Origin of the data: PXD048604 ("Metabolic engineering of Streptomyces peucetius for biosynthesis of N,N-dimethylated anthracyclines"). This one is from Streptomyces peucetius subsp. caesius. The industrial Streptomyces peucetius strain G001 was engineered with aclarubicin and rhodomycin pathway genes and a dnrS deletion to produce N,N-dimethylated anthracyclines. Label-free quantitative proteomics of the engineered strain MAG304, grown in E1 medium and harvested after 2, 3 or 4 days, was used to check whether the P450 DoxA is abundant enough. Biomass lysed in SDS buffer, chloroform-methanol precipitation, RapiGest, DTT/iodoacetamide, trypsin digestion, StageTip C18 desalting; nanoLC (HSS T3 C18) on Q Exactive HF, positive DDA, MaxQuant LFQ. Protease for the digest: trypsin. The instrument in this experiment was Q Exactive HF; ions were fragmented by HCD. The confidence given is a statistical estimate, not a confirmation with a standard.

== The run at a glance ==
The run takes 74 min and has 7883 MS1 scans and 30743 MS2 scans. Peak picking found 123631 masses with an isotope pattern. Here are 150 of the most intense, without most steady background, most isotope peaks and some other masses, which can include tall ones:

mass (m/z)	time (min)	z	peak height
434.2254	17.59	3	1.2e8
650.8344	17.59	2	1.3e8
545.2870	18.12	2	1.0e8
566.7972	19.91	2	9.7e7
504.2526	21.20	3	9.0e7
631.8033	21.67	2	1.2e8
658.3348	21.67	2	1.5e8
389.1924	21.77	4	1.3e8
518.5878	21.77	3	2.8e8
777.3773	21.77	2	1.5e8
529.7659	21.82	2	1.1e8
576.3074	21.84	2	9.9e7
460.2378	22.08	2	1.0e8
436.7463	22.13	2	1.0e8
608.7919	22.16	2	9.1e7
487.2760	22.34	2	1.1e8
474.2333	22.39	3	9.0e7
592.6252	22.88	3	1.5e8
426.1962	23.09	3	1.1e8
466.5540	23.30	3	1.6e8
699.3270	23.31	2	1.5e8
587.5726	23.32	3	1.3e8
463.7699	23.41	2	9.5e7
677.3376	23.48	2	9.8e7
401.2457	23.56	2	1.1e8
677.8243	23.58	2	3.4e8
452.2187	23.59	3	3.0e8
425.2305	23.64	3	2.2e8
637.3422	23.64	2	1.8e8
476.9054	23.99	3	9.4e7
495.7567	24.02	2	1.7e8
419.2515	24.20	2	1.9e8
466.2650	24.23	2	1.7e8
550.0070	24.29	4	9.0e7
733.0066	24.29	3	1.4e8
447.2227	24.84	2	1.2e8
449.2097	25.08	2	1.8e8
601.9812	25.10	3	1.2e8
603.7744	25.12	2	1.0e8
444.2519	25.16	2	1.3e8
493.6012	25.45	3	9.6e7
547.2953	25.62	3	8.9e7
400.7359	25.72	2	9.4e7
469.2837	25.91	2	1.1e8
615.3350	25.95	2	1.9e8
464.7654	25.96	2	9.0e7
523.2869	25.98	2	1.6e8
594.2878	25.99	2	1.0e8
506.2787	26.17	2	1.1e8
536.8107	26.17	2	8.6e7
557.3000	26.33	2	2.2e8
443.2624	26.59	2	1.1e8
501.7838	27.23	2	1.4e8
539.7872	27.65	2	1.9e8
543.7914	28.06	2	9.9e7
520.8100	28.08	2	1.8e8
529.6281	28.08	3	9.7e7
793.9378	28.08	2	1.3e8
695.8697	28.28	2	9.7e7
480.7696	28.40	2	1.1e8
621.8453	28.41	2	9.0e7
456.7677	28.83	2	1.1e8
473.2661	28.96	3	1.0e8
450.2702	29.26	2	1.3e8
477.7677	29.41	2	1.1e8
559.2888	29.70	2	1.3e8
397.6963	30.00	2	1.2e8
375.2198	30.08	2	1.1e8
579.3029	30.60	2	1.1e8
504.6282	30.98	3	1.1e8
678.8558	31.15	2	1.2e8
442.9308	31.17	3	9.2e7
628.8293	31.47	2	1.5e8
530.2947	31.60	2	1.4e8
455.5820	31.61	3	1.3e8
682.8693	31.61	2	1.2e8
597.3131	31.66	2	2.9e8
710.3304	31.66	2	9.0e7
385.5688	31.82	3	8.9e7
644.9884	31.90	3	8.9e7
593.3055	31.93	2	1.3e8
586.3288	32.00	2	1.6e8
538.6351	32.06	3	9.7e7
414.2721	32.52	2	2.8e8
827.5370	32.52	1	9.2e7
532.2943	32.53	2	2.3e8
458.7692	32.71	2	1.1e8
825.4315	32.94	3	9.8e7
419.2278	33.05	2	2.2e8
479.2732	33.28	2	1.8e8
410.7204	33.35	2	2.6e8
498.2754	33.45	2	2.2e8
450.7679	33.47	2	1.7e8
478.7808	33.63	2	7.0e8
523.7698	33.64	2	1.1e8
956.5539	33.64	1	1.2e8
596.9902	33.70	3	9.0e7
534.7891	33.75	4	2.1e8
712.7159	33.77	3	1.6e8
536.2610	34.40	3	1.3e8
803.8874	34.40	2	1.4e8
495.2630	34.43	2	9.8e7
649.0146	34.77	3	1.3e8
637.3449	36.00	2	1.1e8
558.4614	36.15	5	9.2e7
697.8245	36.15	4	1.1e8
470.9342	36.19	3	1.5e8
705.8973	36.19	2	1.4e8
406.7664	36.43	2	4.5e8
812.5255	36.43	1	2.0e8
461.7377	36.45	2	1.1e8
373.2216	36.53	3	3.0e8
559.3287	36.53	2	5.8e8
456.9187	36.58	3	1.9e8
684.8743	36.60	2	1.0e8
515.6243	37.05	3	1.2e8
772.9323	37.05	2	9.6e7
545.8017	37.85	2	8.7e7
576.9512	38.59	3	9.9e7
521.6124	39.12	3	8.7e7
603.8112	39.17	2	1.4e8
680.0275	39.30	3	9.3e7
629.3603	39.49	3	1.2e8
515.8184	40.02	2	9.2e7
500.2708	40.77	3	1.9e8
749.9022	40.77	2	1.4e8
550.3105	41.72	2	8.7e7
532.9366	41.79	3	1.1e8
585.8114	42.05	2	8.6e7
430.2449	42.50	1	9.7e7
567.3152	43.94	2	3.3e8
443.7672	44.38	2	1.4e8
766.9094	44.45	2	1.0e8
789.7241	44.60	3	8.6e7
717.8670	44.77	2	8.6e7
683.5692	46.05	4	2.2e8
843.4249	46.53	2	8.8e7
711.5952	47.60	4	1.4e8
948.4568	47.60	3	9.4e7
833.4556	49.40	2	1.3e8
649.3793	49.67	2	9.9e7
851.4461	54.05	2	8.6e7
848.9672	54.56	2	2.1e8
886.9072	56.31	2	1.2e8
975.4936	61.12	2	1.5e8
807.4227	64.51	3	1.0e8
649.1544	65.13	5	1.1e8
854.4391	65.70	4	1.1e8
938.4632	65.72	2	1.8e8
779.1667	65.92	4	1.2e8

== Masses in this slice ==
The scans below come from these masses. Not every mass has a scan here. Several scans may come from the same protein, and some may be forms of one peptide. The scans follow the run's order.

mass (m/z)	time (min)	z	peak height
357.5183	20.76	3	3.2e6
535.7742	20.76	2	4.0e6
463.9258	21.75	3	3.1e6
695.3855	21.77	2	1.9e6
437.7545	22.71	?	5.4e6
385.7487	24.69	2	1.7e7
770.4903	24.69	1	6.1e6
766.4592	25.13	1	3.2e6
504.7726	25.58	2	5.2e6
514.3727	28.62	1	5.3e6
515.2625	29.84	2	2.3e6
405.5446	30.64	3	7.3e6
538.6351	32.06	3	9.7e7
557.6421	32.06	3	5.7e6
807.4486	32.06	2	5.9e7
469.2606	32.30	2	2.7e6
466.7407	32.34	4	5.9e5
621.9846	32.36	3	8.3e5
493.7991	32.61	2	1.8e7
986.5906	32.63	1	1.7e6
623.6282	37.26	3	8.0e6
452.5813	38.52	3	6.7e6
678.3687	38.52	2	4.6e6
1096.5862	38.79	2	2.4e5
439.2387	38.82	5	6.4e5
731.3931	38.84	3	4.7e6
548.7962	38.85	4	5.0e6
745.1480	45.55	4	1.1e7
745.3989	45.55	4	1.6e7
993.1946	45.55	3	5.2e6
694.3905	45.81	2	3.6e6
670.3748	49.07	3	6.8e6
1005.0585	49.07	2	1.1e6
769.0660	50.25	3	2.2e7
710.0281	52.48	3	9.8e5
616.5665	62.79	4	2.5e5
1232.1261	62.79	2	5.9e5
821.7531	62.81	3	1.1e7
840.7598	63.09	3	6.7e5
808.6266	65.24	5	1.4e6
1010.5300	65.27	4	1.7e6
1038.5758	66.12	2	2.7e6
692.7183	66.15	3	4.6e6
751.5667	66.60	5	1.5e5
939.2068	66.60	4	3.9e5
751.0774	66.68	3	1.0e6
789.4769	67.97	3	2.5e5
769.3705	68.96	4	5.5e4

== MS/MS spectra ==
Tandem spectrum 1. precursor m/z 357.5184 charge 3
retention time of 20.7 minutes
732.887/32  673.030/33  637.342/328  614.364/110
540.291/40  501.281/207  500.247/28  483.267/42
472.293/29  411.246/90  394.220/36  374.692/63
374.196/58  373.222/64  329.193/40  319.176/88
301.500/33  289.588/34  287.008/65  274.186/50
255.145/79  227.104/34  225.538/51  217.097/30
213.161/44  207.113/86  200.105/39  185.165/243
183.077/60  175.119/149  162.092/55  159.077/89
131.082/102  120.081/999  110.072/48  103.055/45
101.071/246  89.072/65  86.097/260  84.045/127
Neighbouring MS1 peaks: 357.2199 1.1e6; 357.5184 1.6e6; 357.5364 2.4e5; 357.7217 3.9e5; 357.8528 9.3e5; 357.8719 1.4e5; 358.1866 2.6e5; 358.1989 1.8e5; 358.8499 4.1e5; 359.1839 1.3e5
Possible peptides: {"FSAQPEHVR": "99%"}
Source protein: ATP-binding protein (OGH68_20165, A0ABY6I979)
Peak identities:
175.119 → y1
274.186 → y2
411.246 → y3
540.291 → y4
637.342 → y5
319.176 → y5 2+
394.220 → y3-NH3
374.196 → y6-H2O 2+
374.692 → y6-NH3 2+
217.097 → b2-H2O
207.113 → a2
131.082 → internal SA-CO
159.077 → internal SA
200.105 → internal AQ
227.104 → internal PE
84.045 → Imm-E-H2O
101.071 → Imm-Q
110.072 → Imm-H
120.081 → Imm-F

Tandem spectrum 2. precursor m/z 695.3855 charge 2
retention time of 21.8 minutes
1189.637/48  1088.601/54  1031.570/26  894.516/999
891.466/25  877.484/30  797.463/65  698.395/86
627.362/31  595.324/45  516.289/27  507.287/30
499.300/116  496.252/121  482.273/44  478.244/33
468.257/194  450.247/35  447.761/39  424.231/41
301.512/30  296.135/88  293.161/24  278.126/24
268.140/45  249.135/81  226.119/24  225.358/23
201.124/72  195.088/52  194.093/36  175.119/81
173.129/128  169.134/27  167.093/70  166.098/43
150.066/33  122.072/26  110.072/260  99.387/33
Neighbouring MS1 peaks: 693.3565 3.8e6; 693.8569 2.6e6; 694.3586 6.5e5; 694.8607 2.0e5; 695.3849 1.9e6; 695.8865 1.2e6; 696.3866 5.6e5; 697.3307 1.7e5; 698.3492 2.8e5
Possible peptides: {"TVTGHPVAQPQVR": "99%"}
Source protein: Prephenate dehydratase (pheA, A0ABY6I897)
Peak identities:
175.119 → y1
499.300 → y4
627.362 → y5
698.395 → y6
797.463 → y7
894.516 → y8
447.761 → y8 2+
1031.570 → y9
516.289 → y9 2+
1088.601 → y10
1189.637 → y11
595.324 → y11 2+
201.124 → b2
496.252 → b5
891.466 → b9
482.273 → y4-NH3
877.484 → y8-NH3
478.244 → b5-H2O
173.129 → a2
468.257 → a5
167.093 → internal GH-CO
195.088 → internal GH
226.119 → internal QP
278.126 → internal TGH-H2O
296.135 → internal TGH
110.072 → Imm-H

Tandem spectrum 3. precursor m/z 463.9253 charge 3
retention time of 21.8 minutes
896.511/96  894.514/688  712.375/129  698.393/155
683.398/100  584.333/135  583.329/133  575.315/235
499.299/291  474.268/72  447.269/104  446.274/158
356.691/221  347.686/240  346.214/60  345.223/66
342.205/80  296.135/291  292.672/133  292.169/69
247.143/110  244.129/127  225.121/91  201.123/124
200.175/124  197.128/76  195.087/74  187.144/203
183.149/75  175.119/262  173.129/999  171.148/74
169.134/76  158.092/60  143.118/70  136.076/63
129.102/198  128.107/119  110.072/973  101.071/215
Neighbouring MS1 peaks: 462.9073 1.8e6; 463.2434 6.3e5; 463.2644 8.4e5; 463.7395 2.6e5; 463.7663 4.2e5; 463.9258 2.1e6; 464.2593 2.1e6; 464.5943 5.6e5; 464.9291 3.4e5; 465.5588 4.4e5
The same neutral mass as scan 2, in a different charge state and at about the same time. The peaks in common include that scan's b2, y1, y4, y6 and y8.
Possible peptides: {"TVTGHPVAQPQVR": "90%"}
Source protein: Prephenate dehydratase (pheA, A0ABY6I897)
Peak identities:
175.119 → y1
499.299 → y4
698.393 → y6
894.514 → y8
201.123 → b2
158.092 → y1-NH3
173.129 → a2
169.134 → internal PV-CO
195.087 → internal GH
197.128 → internal PV
296.135 → internal TGH
101.071 → Imm-Q
110.072 → Imm-H

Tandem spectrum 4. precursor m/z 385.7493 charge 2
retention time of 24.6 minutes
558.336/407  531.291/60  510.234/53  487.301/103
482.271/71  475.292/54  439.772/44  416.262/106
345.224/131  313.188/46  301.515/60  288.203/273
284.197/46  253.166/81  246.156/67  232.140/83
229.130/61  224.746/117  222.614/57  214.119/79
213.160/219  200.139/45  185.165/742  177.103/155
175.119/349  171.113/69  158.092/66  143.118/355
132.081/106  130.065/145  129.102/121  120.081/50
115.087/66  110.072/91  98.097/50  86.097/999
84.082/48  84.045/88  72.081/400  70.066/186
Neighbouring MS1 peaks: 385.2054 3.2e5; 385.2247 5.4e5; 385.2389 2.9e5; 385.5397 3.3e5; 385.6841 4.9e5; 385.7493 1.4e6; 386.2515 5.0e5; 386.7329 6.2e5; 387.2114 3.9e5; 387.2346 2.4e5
Possible peptides: {"LVAAAVAR": "99%"}
Source protein: ATP-binding protein (OGH68_20165, A0ABY6I979)
Peak identities:
175.119 → y1
246.156 → y2
345.224 → y3
416.262 → y4
487.301 → y5
558.336 → y6
213.160 → b2
284.197 → b3
158.092 → y1-NH3
229.130 → y2-NH3
185.165 → a2
143.118 → internal VA-CO
171.113 → internal VA
214.119 → internal AAA
313.188 → internal VAAA
72.081 → Imm-V
86.097 → Imm-L/I

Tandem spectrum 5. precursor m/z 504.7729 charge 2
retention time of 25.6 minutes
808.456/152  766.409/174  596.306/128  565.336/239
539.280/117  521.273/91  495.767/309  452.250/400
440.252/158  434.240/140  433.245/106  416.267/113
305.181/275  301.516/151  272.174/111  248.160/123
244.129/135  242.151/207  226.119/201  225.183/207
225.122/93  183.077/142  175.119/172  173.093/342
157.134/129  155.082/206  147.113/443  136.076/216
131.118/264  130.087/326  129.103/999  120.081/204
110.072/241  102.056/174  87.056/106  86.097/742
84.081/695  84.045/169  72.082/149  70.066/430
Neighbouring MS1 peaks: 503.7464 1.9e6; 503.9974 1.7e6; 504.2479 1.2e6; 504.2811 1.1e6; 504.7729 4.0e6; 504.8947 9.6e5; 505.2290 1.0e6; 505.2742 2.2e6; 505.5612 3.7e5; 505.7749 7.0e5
Possible peptides: {"EADKIFGTK": "99%"}
Source protein: Alanine dehydrogenase (ald, A0ABY6IHQ3)
Peak identities:
147.113 → y1
248.160 → y2
305.181 → y3
452.250 → y4
565.336 → y5
808.456 → y7
440.252 → y8 2+
129.103 → y1-H2O
130.087 → y1-NH3
434.240 → y4-H2O
183.077 → b2-H2O
539.280 → b5-H2O
102.056 → a1
173.093 → a2
495.767 → precursor-H2O 2+
244.129 → internal DK
84.045 → Imm-E-H2O
84.081 → Imm-K-NH3
86.097 → Imm-L/I
120.081 → Imm-F

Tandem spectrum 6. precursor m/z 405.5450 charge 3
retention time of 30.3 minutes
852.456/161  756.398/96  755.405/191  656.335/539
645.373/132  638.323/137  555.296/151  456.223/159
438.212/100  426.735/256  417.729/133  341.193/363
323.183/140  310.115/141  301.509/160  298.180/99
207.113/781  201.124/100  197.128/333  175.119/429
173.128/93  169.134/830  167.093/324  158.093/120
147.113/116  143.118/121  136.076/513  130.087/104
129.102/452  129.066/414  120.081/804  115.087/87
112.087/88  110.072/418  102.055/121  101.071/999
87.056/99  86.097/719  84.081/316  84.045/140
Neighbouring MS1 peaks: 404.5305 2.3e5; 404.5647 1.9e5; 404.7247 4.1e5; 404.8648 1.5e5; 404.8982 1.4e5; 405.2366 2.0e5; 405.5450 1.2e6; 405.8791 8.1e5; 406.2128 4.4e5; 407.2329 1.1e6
Possible peptides: {"GASFPVTVDH[Carbamidomethyl]K": "75%"}
Peak identities:
147.113 → y1
341.193 → y2
456.223 → y3
555.296 → y4
656.335 → y5
755.405 → y6
852.456 → y7
426.735 → y7 2+
129.066 → b2
129.102 → y1-H2O
130.087 → y1-NH3
323.183 → y2-H2O
438.212 → y3-H2O
638.323 → y5-H2O
417.729 → y7-H2O 2+
101.071 → a2
169.134 → internal PV-CO
173.128 → internal VT-CO
197.128 → internal PV
201.124 → internal VT
310.115 → internal DH[Carbamidomethyl]
84.081 → Imm-K-NH3
110.072 → Imm-H
120.081 → Imm-F

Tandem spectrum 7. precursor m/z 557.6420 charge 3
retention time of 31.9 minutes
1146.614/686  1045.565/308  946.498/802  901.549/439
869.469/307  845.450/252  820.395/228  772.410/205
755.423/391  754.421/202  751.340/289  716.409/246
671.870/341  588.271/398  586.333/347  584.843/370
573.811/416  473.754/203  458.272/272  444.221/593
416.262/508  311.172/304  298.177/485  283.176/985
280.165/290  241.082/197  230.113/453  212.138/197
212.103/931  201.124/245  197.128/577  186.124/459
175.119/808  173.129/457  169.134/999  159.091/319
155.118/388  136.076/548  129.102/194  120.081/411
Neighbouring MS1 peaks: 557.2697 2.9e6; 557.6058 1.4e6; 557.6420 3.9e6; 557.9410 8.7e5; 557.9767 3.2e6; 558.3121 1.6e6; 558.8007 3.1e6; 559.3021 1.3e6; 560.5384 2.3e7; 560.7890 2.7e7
Possible peptides: {"AGTVPVTVTEK[Carbamidomethyl]DGALR": "60%", "AGTVPVTVTEKD[Carbamidomethyl]GALR": "10%"}
Peak identities (best match):
175.119 → y1
416.262 → y4
716.409 → y6
845.450 → y7
946.498 → y8
473.754 → y8 2+
1045.565 → y9
1146.614 → y10
573.811 → y10 2+
671.870 → y12 2+
230.113 → b3
212.103 → b3-H2O
311.172 → b4-H2O
280.165 → internal TVP-H2O
298.177 → internal TVP

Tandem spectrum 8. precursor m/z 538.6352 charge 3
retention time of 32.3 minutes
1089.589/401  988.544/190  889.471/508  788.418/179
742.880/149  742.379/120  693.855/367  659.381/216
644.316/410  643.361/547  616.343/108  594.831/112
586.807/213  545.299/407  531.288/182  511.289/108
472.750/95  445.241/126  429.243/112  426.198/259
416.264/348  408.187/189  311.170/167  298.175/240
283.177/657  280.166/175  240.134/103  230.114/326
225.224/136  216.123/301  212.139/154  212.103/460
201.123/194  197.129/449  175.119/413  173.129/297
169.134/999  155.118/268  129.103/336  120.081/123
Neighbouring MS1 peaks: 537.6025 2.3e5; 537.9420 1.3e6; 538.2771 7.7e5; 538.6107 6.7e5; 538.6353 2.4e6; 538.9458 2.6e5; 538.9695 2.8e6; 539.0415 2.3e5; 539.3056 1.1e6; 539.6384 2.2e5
Possible peptides: {"AGTVPVTVTEKDGALR": "99%"}
Peak identities:
175.119 → y1
416.264 → y4
531.288 → y5
659.381 → y6
788.418 → y7
889.471 → y8
445.241 → y8 2+
988.544 → y9
1089.589 → y10
545.299 → y10 2+
594.831 → y11 2+
643.361 → y12 2+
230.114 → b3
212.103 → b3-H2O
311.170 → b4-H2O
169.134 → internal VP-CO
173.129 → internal TV-CO
197.129 → internal VP
201.123 → internal TV
280.166 → internal TVP-H2O
298.175 → internal TVP

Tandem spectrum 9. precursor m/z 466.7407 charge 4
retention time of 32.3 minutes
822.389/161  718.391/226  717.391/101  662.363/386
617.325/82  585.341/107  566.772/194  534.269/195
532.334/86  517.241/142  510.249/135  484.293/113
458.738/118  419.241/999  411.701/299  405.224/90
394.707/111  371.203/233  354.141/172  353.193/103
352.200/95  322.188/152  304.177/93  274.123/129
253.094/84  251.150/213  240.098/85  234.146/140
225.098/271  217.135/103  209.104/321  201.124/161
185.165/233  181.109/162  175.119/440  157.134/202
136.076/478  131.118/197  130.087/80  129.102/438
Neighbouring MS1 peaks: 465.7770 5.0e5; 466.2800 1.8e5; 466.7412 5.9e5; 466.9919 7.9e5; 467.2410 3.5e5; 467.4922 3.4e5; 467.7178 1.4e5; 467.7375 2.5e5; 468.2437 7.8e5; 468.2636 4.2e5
Possible peptides: {"HALTLHDQTDFTLHSK": "99%"}
Source protein: Diacylglycerol kinase family protein (OGH68_24515, A0ABY6IBD7)
Peak identities:
234.146 → y2
371.203 → y3
484.293 → y4
585.341 → y5
209.104 → b2
322.188 → b3
394.707 → b7 2+
458.738 → b8 2+
566.772 → b10 2+
129.102 → y1-H2O
130.087 → y1-NH3
353.193 → y3-H2O
304.177 → b3-H2O
405.224 → b4-H2O
181.109 → a2
352.200 → internal TLH

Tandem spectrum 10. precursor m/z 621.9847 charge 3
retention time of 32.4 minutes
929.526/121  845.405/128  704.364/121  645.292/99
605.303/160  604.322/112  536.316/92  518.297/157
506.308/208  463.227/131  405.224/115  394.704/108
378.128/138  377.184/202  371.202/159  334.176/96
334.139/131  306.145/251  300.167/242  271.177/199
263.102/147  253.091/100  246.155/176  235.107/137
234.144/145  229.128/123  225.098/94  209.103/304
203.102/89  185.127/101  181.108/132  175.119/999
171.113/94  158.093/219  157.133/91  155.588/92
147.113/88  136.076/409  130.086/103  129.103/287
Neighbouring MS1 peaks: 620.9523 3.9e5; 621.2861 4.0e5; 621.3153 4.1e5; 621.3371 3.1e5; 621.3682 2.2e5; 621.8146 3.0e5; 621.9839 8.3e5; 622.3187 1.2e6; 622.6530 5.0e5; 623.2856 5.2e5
Same neutral mass as scan 9, at another charge and at about the same time. Recurring here: scan 9's b2, b7 2+, y2 and y3.
Possible peptides: {"HALTLHDQTDFTLHSK": "90%"}
Source protein: Diacylglycerol kinase family protein (OGH68_24515, A0ABY6IBD7)
Peak identities:
147.113 → y1
234.144 → y2
371.202 → y3
209.103 → b2
536.316 → b5
394.704 → b7 2+
129.103 → y1-H2O
130.086 → y1-NH3
405.224 → b4-H2O
181.108 → a2

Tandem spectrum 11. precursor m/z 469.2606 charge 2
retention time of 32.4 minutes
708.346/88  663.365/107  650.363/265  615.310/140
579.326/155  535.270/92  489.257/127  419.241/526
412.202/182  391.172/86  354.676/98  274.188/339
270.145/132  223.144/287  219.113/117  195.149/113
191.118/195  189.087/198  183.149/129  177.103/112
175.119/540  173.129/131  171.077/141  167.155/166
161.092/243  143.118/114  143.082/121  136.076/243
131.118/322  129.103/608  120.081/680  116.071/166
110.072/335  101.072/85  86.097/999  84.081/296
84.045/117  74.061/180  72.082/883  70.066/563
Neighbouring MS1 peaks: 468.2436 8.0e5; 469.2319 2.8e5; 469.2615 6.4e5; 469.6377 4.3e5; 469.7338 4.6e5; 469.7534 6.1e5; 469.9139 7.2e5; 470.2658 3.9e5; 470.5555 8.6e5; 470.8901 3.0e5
Possible peptides: {"TSVAFTGVR": "99%"}
Source protein: Diacylglycerol kinase family protein (OGH68_24515, A0ABY6IBD7)
Peak identities:
175.119 → y1
274.188 → y2
579.326 → y5
650.363 → y6
189.087 → b2
171.077 → b2-H2O
270.145 → b3-H2O
74.061 → a1
161.092 → a2
72.082 → Imm-V
120.081 → Imm-F

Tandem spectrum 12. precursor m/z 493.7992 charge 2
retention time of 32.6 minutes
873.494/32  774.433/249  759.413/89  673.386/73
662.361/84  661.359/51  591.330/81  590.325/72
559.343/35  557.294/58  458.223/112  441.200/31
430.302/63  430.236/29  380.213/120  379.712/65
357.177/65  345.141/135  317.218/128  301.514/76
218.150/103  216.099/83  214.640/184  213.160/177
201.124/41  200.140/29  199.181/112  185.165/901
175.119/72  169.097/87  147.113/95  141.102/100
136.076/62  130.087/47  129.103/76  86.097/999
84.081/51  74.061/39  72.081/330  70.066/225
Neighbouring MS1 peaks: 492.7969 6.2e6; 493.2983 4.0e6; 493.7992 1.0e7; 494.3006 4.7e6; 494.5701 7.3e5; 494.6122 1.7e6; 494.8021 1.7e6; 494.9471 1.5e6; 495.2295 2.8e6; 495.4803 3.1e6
Possible peptides: {"LVTNELVAK": "99%"}
Source protein: Alanine dehydrogenase (ald, A0ABY6IHQ3)
Peak identities:
147.113 → y1
218.150 → y2
317.218 → y3
430.302 → y4
559.343 → y5
673.386 → y6
774.433 → y7
873.494 → y8
213.160 → b2
557.294 → b5
129.103 → y1-H2O
130.087 → y1-NH3
200.140 → y2-H2O
201.124 → y2-NH3
185.165 → a2
216.099 → internal TN
345.141 → internal TNE
357.177 → internal NEL
458.223 → internal TNEL
72.081 → Imm-V
74.061 → Imm-T
84.081 → Imm-K-NH3
86.097 → Imm-L/I

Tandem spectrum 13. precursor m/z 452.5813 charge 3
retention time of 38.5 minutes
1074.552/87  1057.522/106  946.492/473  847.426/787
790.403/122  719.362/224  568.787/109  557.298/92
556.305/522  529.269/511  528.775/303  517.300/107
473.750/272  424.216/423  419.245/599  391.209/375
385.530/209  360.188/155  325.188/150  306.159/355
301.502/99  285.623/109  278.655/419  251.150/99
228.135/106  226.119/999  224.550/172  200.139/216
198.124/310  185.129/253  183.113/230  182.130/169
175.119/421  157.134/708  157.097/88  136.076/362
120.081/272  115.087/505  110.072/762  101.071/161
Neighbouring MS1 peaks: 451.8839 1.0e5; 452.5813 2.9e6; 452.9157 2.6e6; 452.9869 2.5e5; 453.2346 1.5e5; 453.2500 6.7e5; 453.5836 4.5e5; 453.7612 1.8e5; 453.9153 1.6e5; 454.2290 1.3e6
Possible peptides: {"LAPQVGAYHLMR": "99%"}
Source protein: Alanine dehydrogenase (ald, A0ABY6IHQ3)
Peak identities:
175.119 → y1
306.159 → y2
419.245 → y3
556.305 → y4
278.655 → y4 2+
719.362 → y5
360.188 → y5 2+
790.403 → y6
847.426 → y7
424.216 → y7 2+
946.492 → y8
473.750 → y8 2+
1074.552 → y9
391.209 → y10 3+
185.129 → b2
1057.522 → y9-NH3
529.269 → y9-NH3 2+
157.134 → a2
157.097 → internal VG
198.124 → internal PQ-CO
200.139 → internal QV-CO
226.119 → internal PQ
228.135 → internal QV
251.150 → internal HL
325.188 → internal PQV
101.071 → Imm-Q
110.072 → Imm-H
136.076 → Imm-Y

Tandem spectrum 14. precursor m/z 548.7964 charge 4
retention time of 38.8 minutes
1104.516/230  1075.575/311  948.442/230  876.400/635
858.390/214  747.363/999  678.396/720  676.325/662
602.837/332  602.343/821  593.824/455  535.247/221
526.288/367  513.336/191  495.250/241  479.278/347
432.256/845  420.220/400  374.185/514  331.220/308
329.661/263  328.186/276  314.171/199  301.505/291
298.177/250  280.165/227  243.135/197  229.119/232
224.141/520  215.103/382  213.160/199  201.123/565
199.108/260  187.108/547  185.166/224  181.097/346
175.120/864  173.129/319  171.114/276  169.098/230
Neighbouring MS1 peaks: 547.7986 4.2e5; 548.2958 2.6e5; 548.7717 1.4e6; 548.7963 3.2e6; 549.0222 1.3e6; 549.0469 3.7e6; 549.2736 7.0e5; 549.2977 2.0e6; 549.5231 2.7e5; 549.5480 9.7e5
Possible peptides: {"KGELIHPTVIDIEAEDKER": "90%"}
Peak identities:
175.120 → y1
432.256 → y3
676.325 → y5
747.363 → y6
374.185 → y6 2+
876.400 → y7
495.250 → y8 2+
1104.516 → y9
678.396 → b6
602.343 → b11 2+
329.661 → y5-H2O 2+
858.390 → y7-H2O
169.098 → b2-NH3
479.278 → b9-H2O 2+
593.824 → b11-NH3 2+
171.114 → internal PT-CO
173.129 → internal TV-CO
181.097 → internal PT-H2O
185.166 → internal VI-CO
199.108 → internal PT
201.123 → internal TV
213.160 → internal VI
229.119 → internal ID
243.135 → internal EL
280.165 → internal PTV-H2O
298.177 → internal PTV
314.171 → internal IEA
328.186 → internal VID
526.288 → internal PTVID

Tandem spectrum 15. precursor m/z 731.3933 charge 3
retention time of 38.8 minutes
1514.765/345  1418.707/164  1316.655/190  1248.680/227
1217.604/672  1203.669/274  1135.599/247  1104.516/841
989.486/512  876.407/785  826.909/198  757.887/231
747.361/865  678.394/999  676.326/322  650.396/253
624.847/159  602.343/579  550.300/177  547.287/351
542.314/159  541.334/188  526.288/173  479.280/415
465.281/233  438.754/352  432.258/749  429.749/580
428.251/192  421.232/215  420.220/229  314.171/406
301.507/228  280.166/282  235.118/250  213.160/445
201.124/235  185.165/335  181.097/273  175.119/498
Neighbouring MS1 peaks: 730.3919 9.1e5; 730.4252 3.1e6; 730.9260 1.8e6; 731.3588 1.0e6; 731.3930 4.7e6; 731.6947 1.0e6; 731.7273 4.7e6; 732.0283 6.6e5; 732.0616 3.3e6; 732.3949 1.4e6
The same neutral mass as scan 14, at another charge and at about the same time. The peaks in common include scan 14's b6, b11 2+, y1, y3, y5, y6, y7 and y9.
Possible peptides: {"KGELIHPTVIDIEAEDKER": "99%"}
Peak identities:
175.119 → y1
432.258 → y3
547.287 → y4
676.326 → y5
747.361 → y6
876.407 → y7
989.486 → y8
1104.516 → y9
1217.604 → y10
1316.655 → y11
1514.765 → y13
757.887 → y13 2+
428.251 → b4
541.334 → b5
678.394 → b6
438.754 → b8 2+
1203.669 → b11
602.343 → b11 2+
429.749 → b8-H2O 2+
479.280 → b9-H2O 2+
650.396 → a6
185.165 → internal VI-CO
201.124 → internal TV
213.160 → internal VI
235.118 → internal HP
314.171 → internal IEA
526.288 → internal PTVID

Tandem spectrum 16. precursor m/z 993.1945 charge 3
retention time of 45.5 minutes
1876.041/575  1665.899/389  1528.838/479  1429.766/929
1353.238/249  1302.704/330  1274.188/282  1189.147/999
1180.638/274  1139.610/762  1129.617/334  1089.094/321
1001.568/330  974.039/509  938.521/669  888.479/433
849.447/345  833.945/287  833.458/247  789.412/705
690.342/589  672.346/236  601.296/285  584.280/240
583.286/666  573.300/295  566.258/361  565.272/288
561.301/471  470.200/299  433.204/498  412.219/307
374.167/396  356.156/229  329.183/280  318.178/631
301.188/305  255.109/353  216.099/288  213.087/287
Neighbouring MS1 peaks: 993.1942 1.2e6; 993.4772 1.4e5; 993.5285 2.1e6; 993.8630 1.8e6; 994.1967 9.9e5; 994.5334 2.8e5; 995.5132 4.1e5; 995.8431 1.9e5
Possible peptides: {"GSQTGGIVTTEAPIHVSNVQLVVEKDGNK": "99%"}
Peak identities:
318.178 → y3
433.204 → y4
561.301 → y5
690.342 → y6
789.412 → y7
888.479 → y8
1001.568 → y9
1129.617 → y10
1429.766 → y13
1528.838 → y14
1665.899 → y15
833.458 → y15 2+
1876.041 → y17
938.521 → y17 2+
974.039 → y18 2+
1089.094 → y20 2+
1139.610 → y21 2+
1189.147 → y22 2+
1274.188 → y24 2+
1302.704 → y25 2+
1353.238 → y26 2+
374.167 → b4
601.296 → b7
1180.638 → y22-NH3 2+
255.109 → b3-H2O
356.156 → b4-H2O
470.200 → b6-H2O
583.286 → b7-H2O
573.300 → a7
216.099 → internal SQ
329.183 → internal TGGI

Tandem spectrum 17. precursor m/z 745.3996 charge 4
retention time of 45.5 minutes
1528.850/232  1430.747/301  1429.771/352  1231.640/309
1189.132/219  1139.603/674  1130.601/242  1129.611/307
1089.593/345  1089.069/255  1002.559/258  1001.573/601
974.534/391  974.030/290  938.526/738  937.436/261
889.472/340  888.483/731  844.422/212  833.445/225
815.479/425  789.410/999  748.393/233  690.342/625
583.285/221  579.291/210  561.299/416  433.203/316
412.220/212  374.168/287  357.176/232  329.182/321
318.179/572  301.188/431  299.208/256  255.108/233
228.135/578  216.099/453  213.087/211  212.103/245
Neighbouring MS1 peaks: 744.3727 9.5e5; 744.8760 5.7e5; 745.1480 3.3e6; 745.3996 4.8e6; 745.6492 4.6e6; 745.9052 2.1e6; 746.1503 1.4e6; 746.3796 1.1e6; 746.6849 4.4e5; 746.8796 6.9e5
Possible peptides: {"GSQTGGIVTTEAPIHVSNVQLVVEKDGNK at M+1": "99%"}
Peak identities:
318.179 → y3
433.203 → y4
561.299 → y5
690.342 → y6
789.410 → y7
888.483 → y8
1001.573 → y9
1129.611 → y10
1429.771 → y13
1528.850 → y14
833.445 → y15 2+
938.526 → y17 2+
974.030 → y18 2+
1089.069 → y20 2+
1139.603 → y21 2+
1189.132 → y22 2+
374.168 → b4
1130.601 → y21-H2O 2+
255.108 → b3-H2O
583.285 → b7-H2O
216.099 → internal SQ
228.135 → internal VQ
329.182 → internal TGGI
974.534 → y18 2+ M+1

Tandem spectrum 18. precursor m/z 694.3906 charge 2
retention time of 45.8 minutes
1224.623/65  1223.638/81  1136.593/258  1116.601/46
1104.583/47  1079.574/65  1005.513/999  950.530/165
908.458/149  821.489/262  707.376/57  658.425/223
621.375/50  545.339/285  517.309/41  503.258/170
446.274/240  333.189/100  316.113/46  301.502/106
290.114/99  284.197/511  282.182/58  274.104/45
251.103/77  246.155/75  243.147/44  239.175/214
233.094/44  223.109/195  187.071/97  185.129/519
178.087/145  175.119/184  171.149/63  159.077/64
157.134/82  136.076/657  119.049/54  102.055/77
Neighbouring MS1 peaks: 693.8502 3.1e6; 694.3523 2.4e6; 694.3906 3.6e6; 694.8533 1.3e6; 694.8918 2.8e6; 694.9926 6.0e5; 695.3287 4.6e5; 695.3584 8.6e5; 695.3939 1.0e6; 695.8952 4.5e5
Possible peptides: {"LAVVPGGSTNVFAR": "99%"}
Source protein: Diacylglycerol kinase family protein (OGH68_24515, A0ABY6IBD7)
Peak identities:
175.119 → y1
246.155 → y2
707.376 → y6
908.458 → y9
1005.513 → y10
503.258 → y10 2+
1104.583 → y11
185.129 → b2
284.197 → b3
157.134 → a2
Likely interfering peptide: YSGEEYLVLSAR/2 at m/z 693.85, with b2 251.103, y3 333.189, y4 446.274, y5 545.339, y6 658.425, y7 821.489, y8 950.530, y9 1079.574, y10 1136.593

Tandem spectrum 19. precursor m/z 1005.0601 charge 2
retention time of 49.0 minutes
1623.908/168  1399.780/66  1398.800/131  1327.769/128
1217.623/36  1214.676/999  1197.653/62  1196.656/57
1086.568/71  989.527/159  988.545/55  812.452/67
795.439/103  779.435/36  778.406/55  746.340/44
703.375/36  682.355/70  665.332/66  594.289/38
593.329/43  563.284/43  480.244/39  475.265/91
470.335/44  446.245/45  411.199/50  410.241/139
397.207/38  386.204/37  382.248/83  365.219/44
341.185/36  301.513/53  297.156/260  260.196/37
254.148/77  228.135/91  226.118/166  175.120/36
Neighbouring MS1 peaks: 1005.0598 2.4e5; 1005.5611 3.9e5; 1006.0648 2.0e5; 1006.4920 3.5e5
Possible peptides: {"GTLNPQAIPTTIVLDRDGK": "90%"}
Peak identities:
475.265 → y4
703.375 → y6
1214.676 → y11
1327.769 → y12
1398.800 → y13
1623.908 → y15
812.452 → y15 2+
386.204 → b4
682.355 → b7
795.439 → b8
1196.656 → y11-H2O
1197.653 → y11-NH3
254.148 → b3-H2O
594.289 → b6-NH3
665.332 → b7-NH3
778.406 → b8-NH3
226.118 → internal PQ
228.135 → internal LN
297.156 → internal PQA
410.241 → internal PQAI
411.199 → internal NPQA

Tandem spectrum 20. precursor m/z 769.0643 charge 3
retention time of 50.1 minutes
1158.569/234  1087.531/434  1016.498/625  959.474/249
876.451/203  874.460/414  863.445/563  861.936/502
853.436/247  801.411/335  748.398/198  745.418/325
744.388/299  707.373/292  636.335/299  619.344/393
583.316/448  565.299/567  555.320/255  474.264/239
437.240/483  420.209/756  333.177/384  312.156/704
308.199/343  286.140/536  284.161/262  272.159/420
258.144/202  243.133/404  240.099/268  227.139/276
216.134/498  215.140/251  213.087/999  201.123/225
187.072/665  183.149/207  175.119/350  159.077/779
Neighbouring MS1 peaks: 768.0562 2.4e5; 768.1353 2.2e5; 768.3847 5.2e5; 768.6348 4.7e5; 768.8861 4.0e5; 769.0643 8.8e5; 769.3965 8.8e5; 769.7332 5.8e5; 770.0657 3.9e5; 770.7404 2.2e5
Possible peptides: {"SALPDVPPIEQAAGGTGPNLSKDA": "90%"}
Peak identities:
333.177 → y3
420.209 → y4
744.388 → y7
801.411 → y8
959.474 → y10
1016.498 → y11
1087.531 → y12
1158.569 → y13
861.936 → y18 2+
159.077 → b2
272.159 → b3
583.316 → b6
187.072 → y2-H2O
258.144 → y5-H2O 2+
853.436 → y18-NH3 2+
565.299 → b6-H2O
201.123 → internal LS
213.087 → internal PD
215.140 → internal IE-CO
216.134 → internal SK
243.133 → internal IE
308.199 → internal PPI
312.156 → internal PDV
437.240 → internal PPIE
619.344 → internal PDVPPI
636.335 → internal PPIEQA

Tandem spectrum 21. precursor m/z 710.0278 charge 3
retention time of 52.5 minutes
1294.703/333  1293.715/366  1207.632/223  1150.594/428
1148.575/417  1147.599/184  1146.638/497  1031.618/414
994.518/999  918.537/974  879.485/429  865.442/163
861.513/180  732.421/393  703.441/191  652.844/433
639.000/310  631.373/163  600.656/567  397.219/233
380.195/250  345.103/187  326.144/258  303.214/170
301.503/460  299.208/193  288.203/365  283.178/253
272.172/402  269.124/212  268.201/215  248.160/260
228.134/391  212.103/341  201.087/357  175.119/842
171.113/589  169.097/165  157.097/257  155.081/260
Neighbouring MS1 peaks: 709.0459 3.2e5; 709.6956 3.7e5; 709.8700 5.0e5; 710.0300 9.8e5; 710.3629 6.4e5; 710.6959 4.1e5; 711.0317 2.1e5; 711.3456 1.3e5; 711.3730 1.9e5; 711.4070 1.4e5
Possible peptides: {"AVGVDDN[Deamidated]YFDLGGTSLSIKR": "50%", "AVGVDDNYFDLGGTSLSIKR at M+1": "40%"}
Peak identities (best match):
175.119 → y1
303.214 → y2
703.441 → y6
861.513 → y8
918.537 → y9
1031.618 → y10
1146.638 → y11
1293.715 → y12
171.113 → b2
228.134 → b3

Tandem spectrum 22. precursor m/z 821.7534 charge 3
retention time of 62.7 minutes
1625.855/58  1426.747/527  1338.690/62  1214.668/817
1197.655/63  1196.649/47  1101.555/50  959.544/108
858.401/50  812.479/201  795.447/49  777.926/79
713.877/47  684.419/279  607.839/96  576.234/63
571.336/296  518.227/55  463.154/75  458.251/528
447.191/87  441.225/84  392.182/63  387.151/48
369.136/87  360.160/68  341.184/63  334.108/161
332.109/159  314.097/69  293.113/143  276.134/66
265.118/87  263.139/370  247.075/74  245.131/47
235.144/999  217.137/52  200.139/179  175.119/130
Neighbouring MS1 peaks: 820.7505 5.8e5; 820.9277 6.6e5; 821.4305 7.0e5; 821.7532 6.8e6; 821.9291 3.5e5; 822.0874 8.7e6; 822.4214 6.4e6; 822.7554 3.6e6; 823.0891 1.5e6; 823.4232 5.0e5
Possible peptides: {"VYESDMIAKPDPGTFQILPWR": "99%"}
Peak identities:
175.119 → y1
458.251 → y3
571.336 → y4
684.419 → y5
812.479 → y6
959.544 → y7
1214.668 → y10
607.839 → y10 2+
1426.747 → y12
713.877 → y12 2+
777.926 → y13 2+
263.139 → b2
392.182 → b3
441.225 → y3-NH3
795.447 → y6-NH3
1196.649 → y10-H2O
245.131 → b2-H2O
576.234 → b5-H2O
235.144 → a2
200.139 → internal AK
247.075 → internal DM
265.118 → internal YE-CO
276.134 → internal FQ
293.113 → internal YE
314.097 → internal ESD-H2O
332.109 → internal ESD
334.108 → internal SDM
341.184 → internal KPD
360.160 → internal DMI
447.191 → internal SDMI
1197.655 → y10-H2O M+1

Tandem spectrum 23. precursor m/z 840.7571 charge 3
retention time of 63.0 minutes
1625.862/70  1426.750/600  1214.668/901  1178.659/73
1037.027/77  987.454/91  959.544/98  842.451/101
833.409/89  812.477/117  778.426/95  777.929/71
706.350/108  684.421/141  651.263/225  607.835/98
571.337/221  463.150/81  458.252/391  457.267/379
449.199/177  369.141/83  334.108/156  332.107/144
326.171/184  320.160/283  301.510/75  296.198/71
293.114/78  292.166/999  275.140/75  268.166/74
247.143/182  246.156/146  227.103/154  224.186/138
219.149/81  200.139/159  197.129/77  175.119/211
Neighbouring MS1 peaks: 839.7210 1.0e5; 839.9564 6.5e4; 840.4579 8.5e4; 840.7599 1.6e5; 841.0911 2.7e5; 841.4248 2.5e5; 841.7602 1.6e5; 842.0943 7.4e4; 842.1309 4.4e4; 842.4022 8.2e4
Relative to scan 22, this peptide measures about 57.01 Da heavier. Recurring here: scan 22's y4, y5, y6, y7, y10, y10 2+, y12 and y13 2+. Shifted by that mass: that scan's b3 to 449.199.
Possible peptides: {"[Carbamidomethyl]-VYESDMIAKPDPGTFQILPWR": "70%"}
Peak identities:
175.119 → y1
458.252 → y3
571.337 → y4
684.421 → y5
812.477 → y6
959.544 → y7
1214.668 → y10
607.835 → y10 2+
1426.750 → y12
777.929 → y13 2+
1625.862 → y14
320.160 → b2
449.199 → b3
651.263 → b5
292.166 → a2
200.139 → internal AK
293.114 → internal YE
332.107 → internal ESD
334.108 → internal SDM
463.150 → internal ESDM
778.426 → y13 2+ M+1

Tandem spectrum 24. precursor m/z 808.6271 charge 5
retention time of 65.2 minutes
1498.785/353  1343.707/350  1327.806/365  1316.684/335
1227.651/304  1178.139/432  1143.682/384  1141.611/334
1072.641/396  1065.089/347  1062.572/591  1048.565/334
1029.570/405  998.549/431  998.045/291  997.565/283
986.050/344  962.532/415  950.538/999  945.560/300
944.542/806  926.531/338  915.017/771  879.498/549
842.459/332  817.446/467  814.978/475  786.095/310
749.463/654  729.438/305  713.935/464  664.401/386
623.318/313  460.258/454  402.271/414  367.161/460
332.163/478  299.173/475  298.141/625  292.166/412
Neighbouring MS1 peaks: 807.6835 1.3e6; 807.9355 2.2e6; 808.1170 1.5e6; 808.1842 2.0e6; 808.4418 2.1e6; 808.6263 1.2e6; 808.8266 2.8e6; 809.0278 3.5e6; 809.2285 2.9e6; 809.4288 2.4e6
Possible peptides: {"IVAGEQFMSVYKPYAPEASAAAEMAVALAKGEKLDAIAK": "90%"}
Peak identities:
402.271 → y4
944.542 → y9
1072.641 → y10
1143.682 → y11
1327.806 → y13
664.401 → y13 2+
713.935 → y14 2+
749.463 → y15 2+
814.978 → y16 2+
879.498 → y17 2+
915.017 → y18 2+
950.538 → y19 2+
986.050 → y20 2+
1029.570 → y21 2+
1065.089 → y22 2+
1178.139 → y24 2+
1343.707 → y27 2+
926.531 → y9-H2O
292.166 → internal YK
298.141 → internal APE
332.163 → internal PYA
460.258 → internal KPYA

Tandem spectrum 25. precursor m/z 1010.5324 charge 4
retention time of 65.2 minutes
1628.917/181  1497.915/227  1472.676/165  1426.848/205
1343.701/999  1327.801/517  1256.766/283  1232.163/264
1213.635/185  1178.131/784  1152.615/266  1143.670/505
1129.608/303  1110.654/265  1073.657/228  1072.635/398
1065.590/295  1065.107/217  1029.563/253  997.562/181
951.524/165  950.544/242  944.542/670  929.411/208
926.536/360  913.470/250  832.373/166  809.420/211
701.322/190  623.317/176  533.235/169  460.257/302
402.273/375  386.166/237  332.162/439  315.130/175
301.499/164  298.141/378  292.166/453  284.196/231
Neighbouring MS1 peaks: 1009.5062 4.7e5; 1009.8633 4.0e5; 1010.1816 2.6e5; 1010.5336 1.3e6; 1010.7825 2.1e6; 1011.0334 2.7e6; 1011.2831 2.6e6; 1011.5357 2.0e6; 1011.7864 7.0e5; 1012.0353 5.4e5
Same neutral mass as scan 24, in a different charge state and at about the same time. Recurring here: scan 24's y9, y10, y11, y13, y19 2+, y21 2+, y24 2+ and y27 2+.
Possible peptides: {"IVAGEQFMSVYKPYAPEASAAAEMAVALAKGEKLDAIAK": "90%"}
Peak identities:
402.273 → y4
944.542 → y9
1072.635 → y10
1143.670 → y11
1256.766 → y12
1327.801 → y13
1426.848 → y14
1497.915 → y15
1628.917 → y16
950.544 → y19 2+
1029.563 → y21 2+
1129.608 → y23 2+
1178.131 → y24 2+
1213.635 → y25 2+
1343.701 → y27 2+
284.196 → b3
926.536 → y9-H2O
292.166 → internal YK
298.141 → internal APE
315.130 → internal GEQ
332.162 → internal PYA
386.166 → internal AGEQ
460.257 → internal KPYA

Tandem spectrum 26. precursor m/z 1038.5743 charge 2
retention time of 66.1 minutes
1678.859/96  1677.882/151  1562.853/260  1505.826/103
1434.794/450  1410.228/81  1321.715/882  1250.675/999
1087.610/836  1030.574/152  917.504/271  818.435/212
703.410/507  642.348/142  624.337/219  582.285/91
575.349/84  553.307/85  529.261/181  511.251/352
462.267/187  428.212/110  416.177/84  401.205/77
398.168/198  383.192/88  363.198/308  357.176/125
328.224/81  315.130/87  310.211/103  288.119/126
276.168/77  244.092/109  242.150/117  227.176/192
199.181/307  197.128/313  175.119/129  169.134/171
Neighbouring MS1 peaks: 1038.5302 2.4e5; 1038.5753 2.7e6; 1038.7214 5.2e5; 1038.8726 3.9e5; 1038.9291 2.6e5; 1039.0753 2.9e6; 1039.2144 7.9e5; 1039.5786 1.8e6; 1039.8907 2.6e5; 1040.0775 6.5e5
Possible peptides: {"ILTADGALAYGLVDQIVSTR": "99%"}
Peak identities:
175.119 → y1
276.168 → y2
363.198 → y3
462.267 → y4
575.349 → y5
703.410 → y6
818.435 → y7
917.504 → y8
1087.610 → y10
1250.675 → y11
1321.715 → y12
1434.794 → y13
1505.826 → y14
1562.853 → y15
1677.882 → y16
227.176 → b2
328.224 → b3
642.348 → b7
310.211 → b3-H2O
624.337 → b7-H2O
199.181 → a2
242.150 → internal QI
244.092 → internal DQ
288.119 → internal TAD
315.130 → internal ADGA
357.176 → internal DQI
401.205 → internal LTAD

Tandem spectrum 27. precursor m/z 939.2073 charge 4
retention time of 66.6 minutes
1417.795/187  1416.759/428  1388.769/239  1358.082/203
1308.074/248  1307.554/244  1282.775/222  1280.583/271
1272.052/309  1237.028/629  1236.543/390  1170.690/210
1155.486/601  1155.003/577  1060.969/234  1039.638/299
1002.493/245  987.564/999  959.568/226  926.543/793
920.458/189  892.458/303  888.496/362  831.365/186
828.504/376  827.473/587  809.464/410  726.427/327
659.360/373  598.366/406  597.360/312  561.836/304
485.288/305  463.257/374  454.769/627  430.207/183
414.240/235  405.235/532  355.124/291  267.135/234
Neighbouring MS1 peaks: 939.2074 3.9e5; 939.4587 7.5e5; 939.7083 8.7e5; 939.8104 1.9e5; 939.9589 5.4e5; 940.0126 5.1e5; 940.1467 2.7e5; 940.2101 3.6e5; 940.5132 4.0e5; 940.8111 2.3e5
Possible peptides: {"RQTVLQTVLTAAYGMTATWHEDYDEVDEQRAR": "90%"}
Peak identities:
659.360 → y5
1002.493 → y8
1280.583 → y10
831.365 → y13 2+
1060.969 → y17 2+
1155.003 → y19 2+
1236.543 → y20 2+
1272.052 → y21 2+
1307.554 → y22 2+
1358.082 → y23 2+
485.288 → b4
598.366 → b5
726.427 → b6
827.473 → b7
414.240 → b7 2+
926.543 → b8
1039.638 → b9
809.464 → b7-H2O
405.235 → b7-H2O 2+
454.769 → b8-H2O 2+
561.836 → b10-H2O 2+
597.360 → b11-H2O 2+

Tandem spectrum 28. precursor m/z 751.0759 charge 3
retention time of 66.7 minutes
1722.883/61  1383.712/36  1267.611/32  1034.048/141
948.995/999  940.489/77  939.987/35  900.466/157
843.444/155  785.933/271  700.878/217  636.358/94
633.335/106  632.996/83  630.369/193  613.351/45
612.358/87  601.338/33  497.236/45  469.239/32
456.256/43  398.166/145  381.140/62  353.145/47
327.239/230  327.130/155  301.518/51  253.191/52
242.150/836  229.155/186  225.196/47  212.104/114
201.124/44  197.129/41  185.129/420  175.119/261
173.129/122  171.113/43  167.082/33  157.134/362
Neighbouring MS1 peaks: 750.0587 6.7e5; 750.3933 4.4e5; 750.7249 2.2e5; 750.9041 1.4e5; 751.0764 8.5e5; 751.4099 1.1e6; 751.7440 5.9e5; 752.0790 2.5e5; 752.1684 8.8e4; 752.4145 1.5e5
Possible peptides: {"ALGLPNDAVEATGAILDALRDR": "90%"}
Source protein: Diacylglycerol kinase family protein (OGH68_24515, A0ABY6IBD7)
Peak identities:
175.119 → y1
630.369 → y5
636.358 → y12 2+
700.878 → y13 2+
785.933 → y15 2+
843.444 → y16 2+
900.466 → y17 2+
948.995 → y18 2+
1034.048 → y20 2+
185.129 → b2
242.150 → b3
612.358 → y5-H2O
939.987 → y18-H2O 2+
940.489 → y18-NH3 2+
157.134 → a2
171.113 → internal LG
212.104 → internal PN
327.130 → internal PND
398.166 → internal PNDA
456.256 → internal DALR
497.236 → internal PNDAV

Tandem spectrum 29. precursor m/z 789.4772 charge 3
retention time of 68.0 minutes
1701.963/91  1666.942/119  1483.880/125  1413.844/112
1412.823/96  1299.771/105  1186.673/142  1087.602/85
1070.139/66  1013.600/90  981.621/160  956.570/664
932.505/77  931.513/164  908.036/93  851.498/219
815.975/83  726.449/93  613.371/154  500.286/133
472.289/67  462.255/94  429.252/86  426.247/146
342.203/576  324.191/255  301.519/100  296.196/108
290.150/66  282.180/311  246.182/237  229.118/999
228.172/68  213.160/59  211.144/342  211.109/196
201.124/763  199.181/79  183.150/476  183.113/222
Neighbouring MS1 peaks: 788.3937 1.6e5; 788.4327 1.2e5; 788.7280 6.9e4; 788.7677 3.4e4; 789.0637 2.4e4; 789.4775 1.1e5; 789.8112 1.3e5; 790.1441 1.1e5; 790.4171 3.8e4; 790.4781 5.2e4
Possible peptides: {"EVLLPIAFALLVRPGTTLSEVK": "99%"}
Source protein: Prephenate dehydratase (pheA, A0ABY6I897)
Peak identities:
246.182 → y2
462.255 → y4
931.513 → y9
1087.602 → y10
1186.673 → y11
1299.771 → y12
1412.823 → y13
1483.880 → y14
815.975 → y15 2+
1701.963 → y16
851.498 → y16 2+
908.036 → y17 2+
956.570 → y18 2+
229.118 → b2
342.203 → b3
228.172 → y2-H2O
211.109 → b2-H2O
324.191 → b3-H2O
201.124 → a2
183.150 → internal LP-CO
211.144 → internal LP
213.160 → internal VL
282.180 → internal PIA
290.150 → internal AFA
429.252 → internal PIAF
500.286 → internal PIAFA
613.371 → internal PIAFAL

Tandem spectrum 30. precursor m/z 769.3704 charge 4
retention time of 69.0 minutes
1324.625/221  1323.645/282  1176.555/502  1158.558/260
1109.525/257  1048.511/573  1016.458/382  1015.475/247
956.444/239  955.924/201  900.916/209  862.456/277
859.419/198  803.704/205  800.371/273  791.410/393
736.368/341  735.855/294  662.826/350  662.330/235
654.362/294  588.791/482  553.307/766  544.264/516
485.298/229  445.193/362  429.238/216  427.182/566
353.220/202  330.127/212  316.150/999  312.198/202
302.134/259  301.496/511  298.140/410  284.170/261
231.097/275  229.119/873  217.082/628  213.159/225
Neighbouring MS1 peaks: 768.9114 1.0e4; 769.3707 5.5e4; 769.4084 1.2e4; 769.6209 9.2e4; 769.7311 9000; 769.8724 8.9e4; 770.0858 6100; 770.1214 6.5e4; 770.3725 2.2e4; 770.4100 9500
Possible peptides: {"DISEVLAMSVTEAEEFFGAGEAHTPTAHK": "99%"}
Peak identities:
284.170 → y2
553.307 → y5
654.362 → y6
791.410 → y7
862.456 → y8
1048.511 → y10
1176.555 → y12
588.791 → y12 2+
1323.645 → y13
662.330 → y13 2+
735.855 → y14 2+
800.371 → y15 2+
1015.475 → y19 2+
229.119 → b2
316.150 → b3
445.193 → b4
544.264 → b5
859.419 → b8
1158.558 → y12-H2O
955.924 → y18-H2O 2+
956.444 → y18-NH3 2+
298.140 → b3-H2O
427.182 → b4-H2O
213.159 → internal VL
217.082 → internal SE
231.097 → internal TE
302.134 → internal TEA
330.127 → internal EAE
662.826 → y13 2+ M+1

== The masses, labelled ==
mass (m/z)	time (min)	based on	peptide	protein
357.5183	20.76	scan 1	FSAQPEHVR	ATP-binding protein (A0ABY6I979)
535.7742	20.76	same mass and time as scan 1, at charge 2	FSAQPEHVR	ATP-binding protein (A0ABY6I979)
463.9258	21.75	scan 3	TVTGHPVAQPQVR	pheA
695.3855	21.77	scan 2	TVTGHPVAQPQVR	pheA
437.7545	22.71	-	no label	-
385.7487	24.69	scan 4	LVAAAVAR	ATP-binding protein (A0ABY6I979)
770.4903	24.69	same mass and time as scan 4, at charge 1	LVAAAVAR	ATP-binding protein (A0ABY6I979)
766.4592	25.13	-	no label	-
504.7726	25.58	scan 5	EADKIFGTK	ald
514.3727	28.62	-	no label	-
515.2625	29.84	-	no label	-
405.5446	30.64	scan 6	GASFPVTVDH[Carbamidomethyl]K (uncertain)	-
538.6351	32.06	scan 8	AGTVPVTVTEKDGALR	-
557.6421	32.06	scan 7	AGTVPVTVTEK[Carbamidomethyl]DGALR (uncertain)	-
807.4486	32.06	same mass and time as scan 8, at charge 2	AGTVPVTVTEKDGALR	-
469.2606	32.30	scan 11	TSVAFTGVR	Diacylglycerol kinase family protein (A0ABY6IBD7)
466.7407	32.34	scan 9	HALTLHDQTDFTLHSK	Diacylglycerol kinase family protein (A0ABY6IBD7)
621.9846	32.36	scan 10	HALTLHDQTDFTLHSK	Diacylglycerol kinase family protein (A0ABY6IBD7)
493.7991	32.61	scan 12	LVTNELVAK	ald
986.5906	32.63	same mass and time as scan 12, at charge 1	LVTNELVAK	ald
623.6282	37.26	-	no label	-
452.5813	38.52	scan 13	LAPQVGAYHLMR	ald
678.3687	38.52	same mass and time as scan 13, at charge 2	LAPQVGAYHLMR	ald
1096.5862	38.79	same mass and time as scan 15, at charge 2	KGELIHPTVIDIEAEDKER	-
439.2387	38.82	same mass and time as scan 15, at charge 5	KGELIHPTVIDIEAEDKER	-
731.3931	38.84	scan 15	KGELIHPTVIDIEAEDKER	-
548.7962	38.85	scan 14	KGELIHPTVIDIEAEDKER	-
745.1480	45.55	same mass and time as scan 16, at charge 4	GSQTGGIVTTEAPIHVSNVQLVVEKDGNK	-
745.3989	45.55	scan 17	GSQTGGIVTTEAPIHVSNVQLVVEKDGNK at M+1	-
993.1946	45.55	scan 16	GSQTGGIVTTEAPIHVSNVQLVVEKDGNK	-
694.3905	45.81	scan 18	LAVVPGGSTNVFAR	Diacylglycerol kinase family protein (A0ABY6IBD7)
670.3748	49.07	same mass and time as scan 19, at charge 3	GTLNPQAIPTTIVLDRDGK	-
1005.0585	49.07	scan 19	GTLNPQAIPTTIVLDRDGK	-
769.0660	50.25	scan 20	SALPDVPPIEQAAGGTGPNLSKDA	-
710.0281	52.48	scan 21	AVGVDDN[Deamidated]YFDLGGTSLSIKR (uncertain)	-
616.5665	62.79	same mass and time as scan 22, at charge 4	VYESDMIAKPDPGTFQILPWR	-
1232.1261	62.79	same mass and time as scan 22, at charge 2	VYESDMIAKPDPGTFQILPWR	-
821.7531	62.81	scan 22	VYESDMIAKPDPGTFQILPWR	-
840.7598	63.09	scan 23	[Carbamidomethyl]-VYESDMIAKPDPGTFQILPWR (uncertain)	-
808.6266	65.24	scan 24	IVAGEQFMSVYKPYAPEASAAAEMAVALAKGEKLDAIAK	-
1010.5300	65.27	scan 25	IVAGEQFMSVYKPYAPEASAAAEMAVALAKGEKLDAIAK	-
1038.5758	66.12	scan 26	ILTADGALAYGLVDQIVSTR	-
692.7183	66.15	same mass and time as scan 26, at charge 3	ILTADGALAYGLVDQIVSTR	-
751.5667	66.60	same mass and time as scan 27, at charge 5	RQTVLQTVLTAAYGMTATWHEDYDEVDEQRAR	-
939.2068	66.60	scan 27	RQTVLQTVLTAAYGMTATWHEDYDEVDEQRAR	-
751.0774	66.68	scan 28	ALGLPNDAVEATGAILDALRDR	Diacylglycerol kinase family protein (A0ABY6IBD7)
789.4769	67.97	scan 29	EVLLPIAFALLVRPGTTLSEVK	pheA
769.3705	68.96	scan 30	DISEVLAMSVTEAEEFFGAGEAHTPTAHK	-

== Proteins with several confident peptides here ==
- Scans 1 and 4: 2 peptides of ATP-binding protein (OGH68_20165, A0ABY6I979). These scans cover residues 8-16 and 20-27 of its 149 residues.
- Scans 2, 3 and 29: 2 peptides of Prephenate dehydratase (pheA, A0ABY6I897). These scans cover residues 82-116 of its 311 residues.
- Scans 5, 12 and 13: 3 peptides of Alanine dehydrogenase (ald, A0ABY6IHQ3). These scans cover residues 139-150, 205-213 and 248-256 of its 370 residues.
- Scans 9, 10, 11, 18 and 28: 4 peptides of Diacylglycerol kinase family protein (OGH68_24515, A0ABY6IBD7). These scans cover residues 88-123, 276-291 and 307-315 of its 322 residues.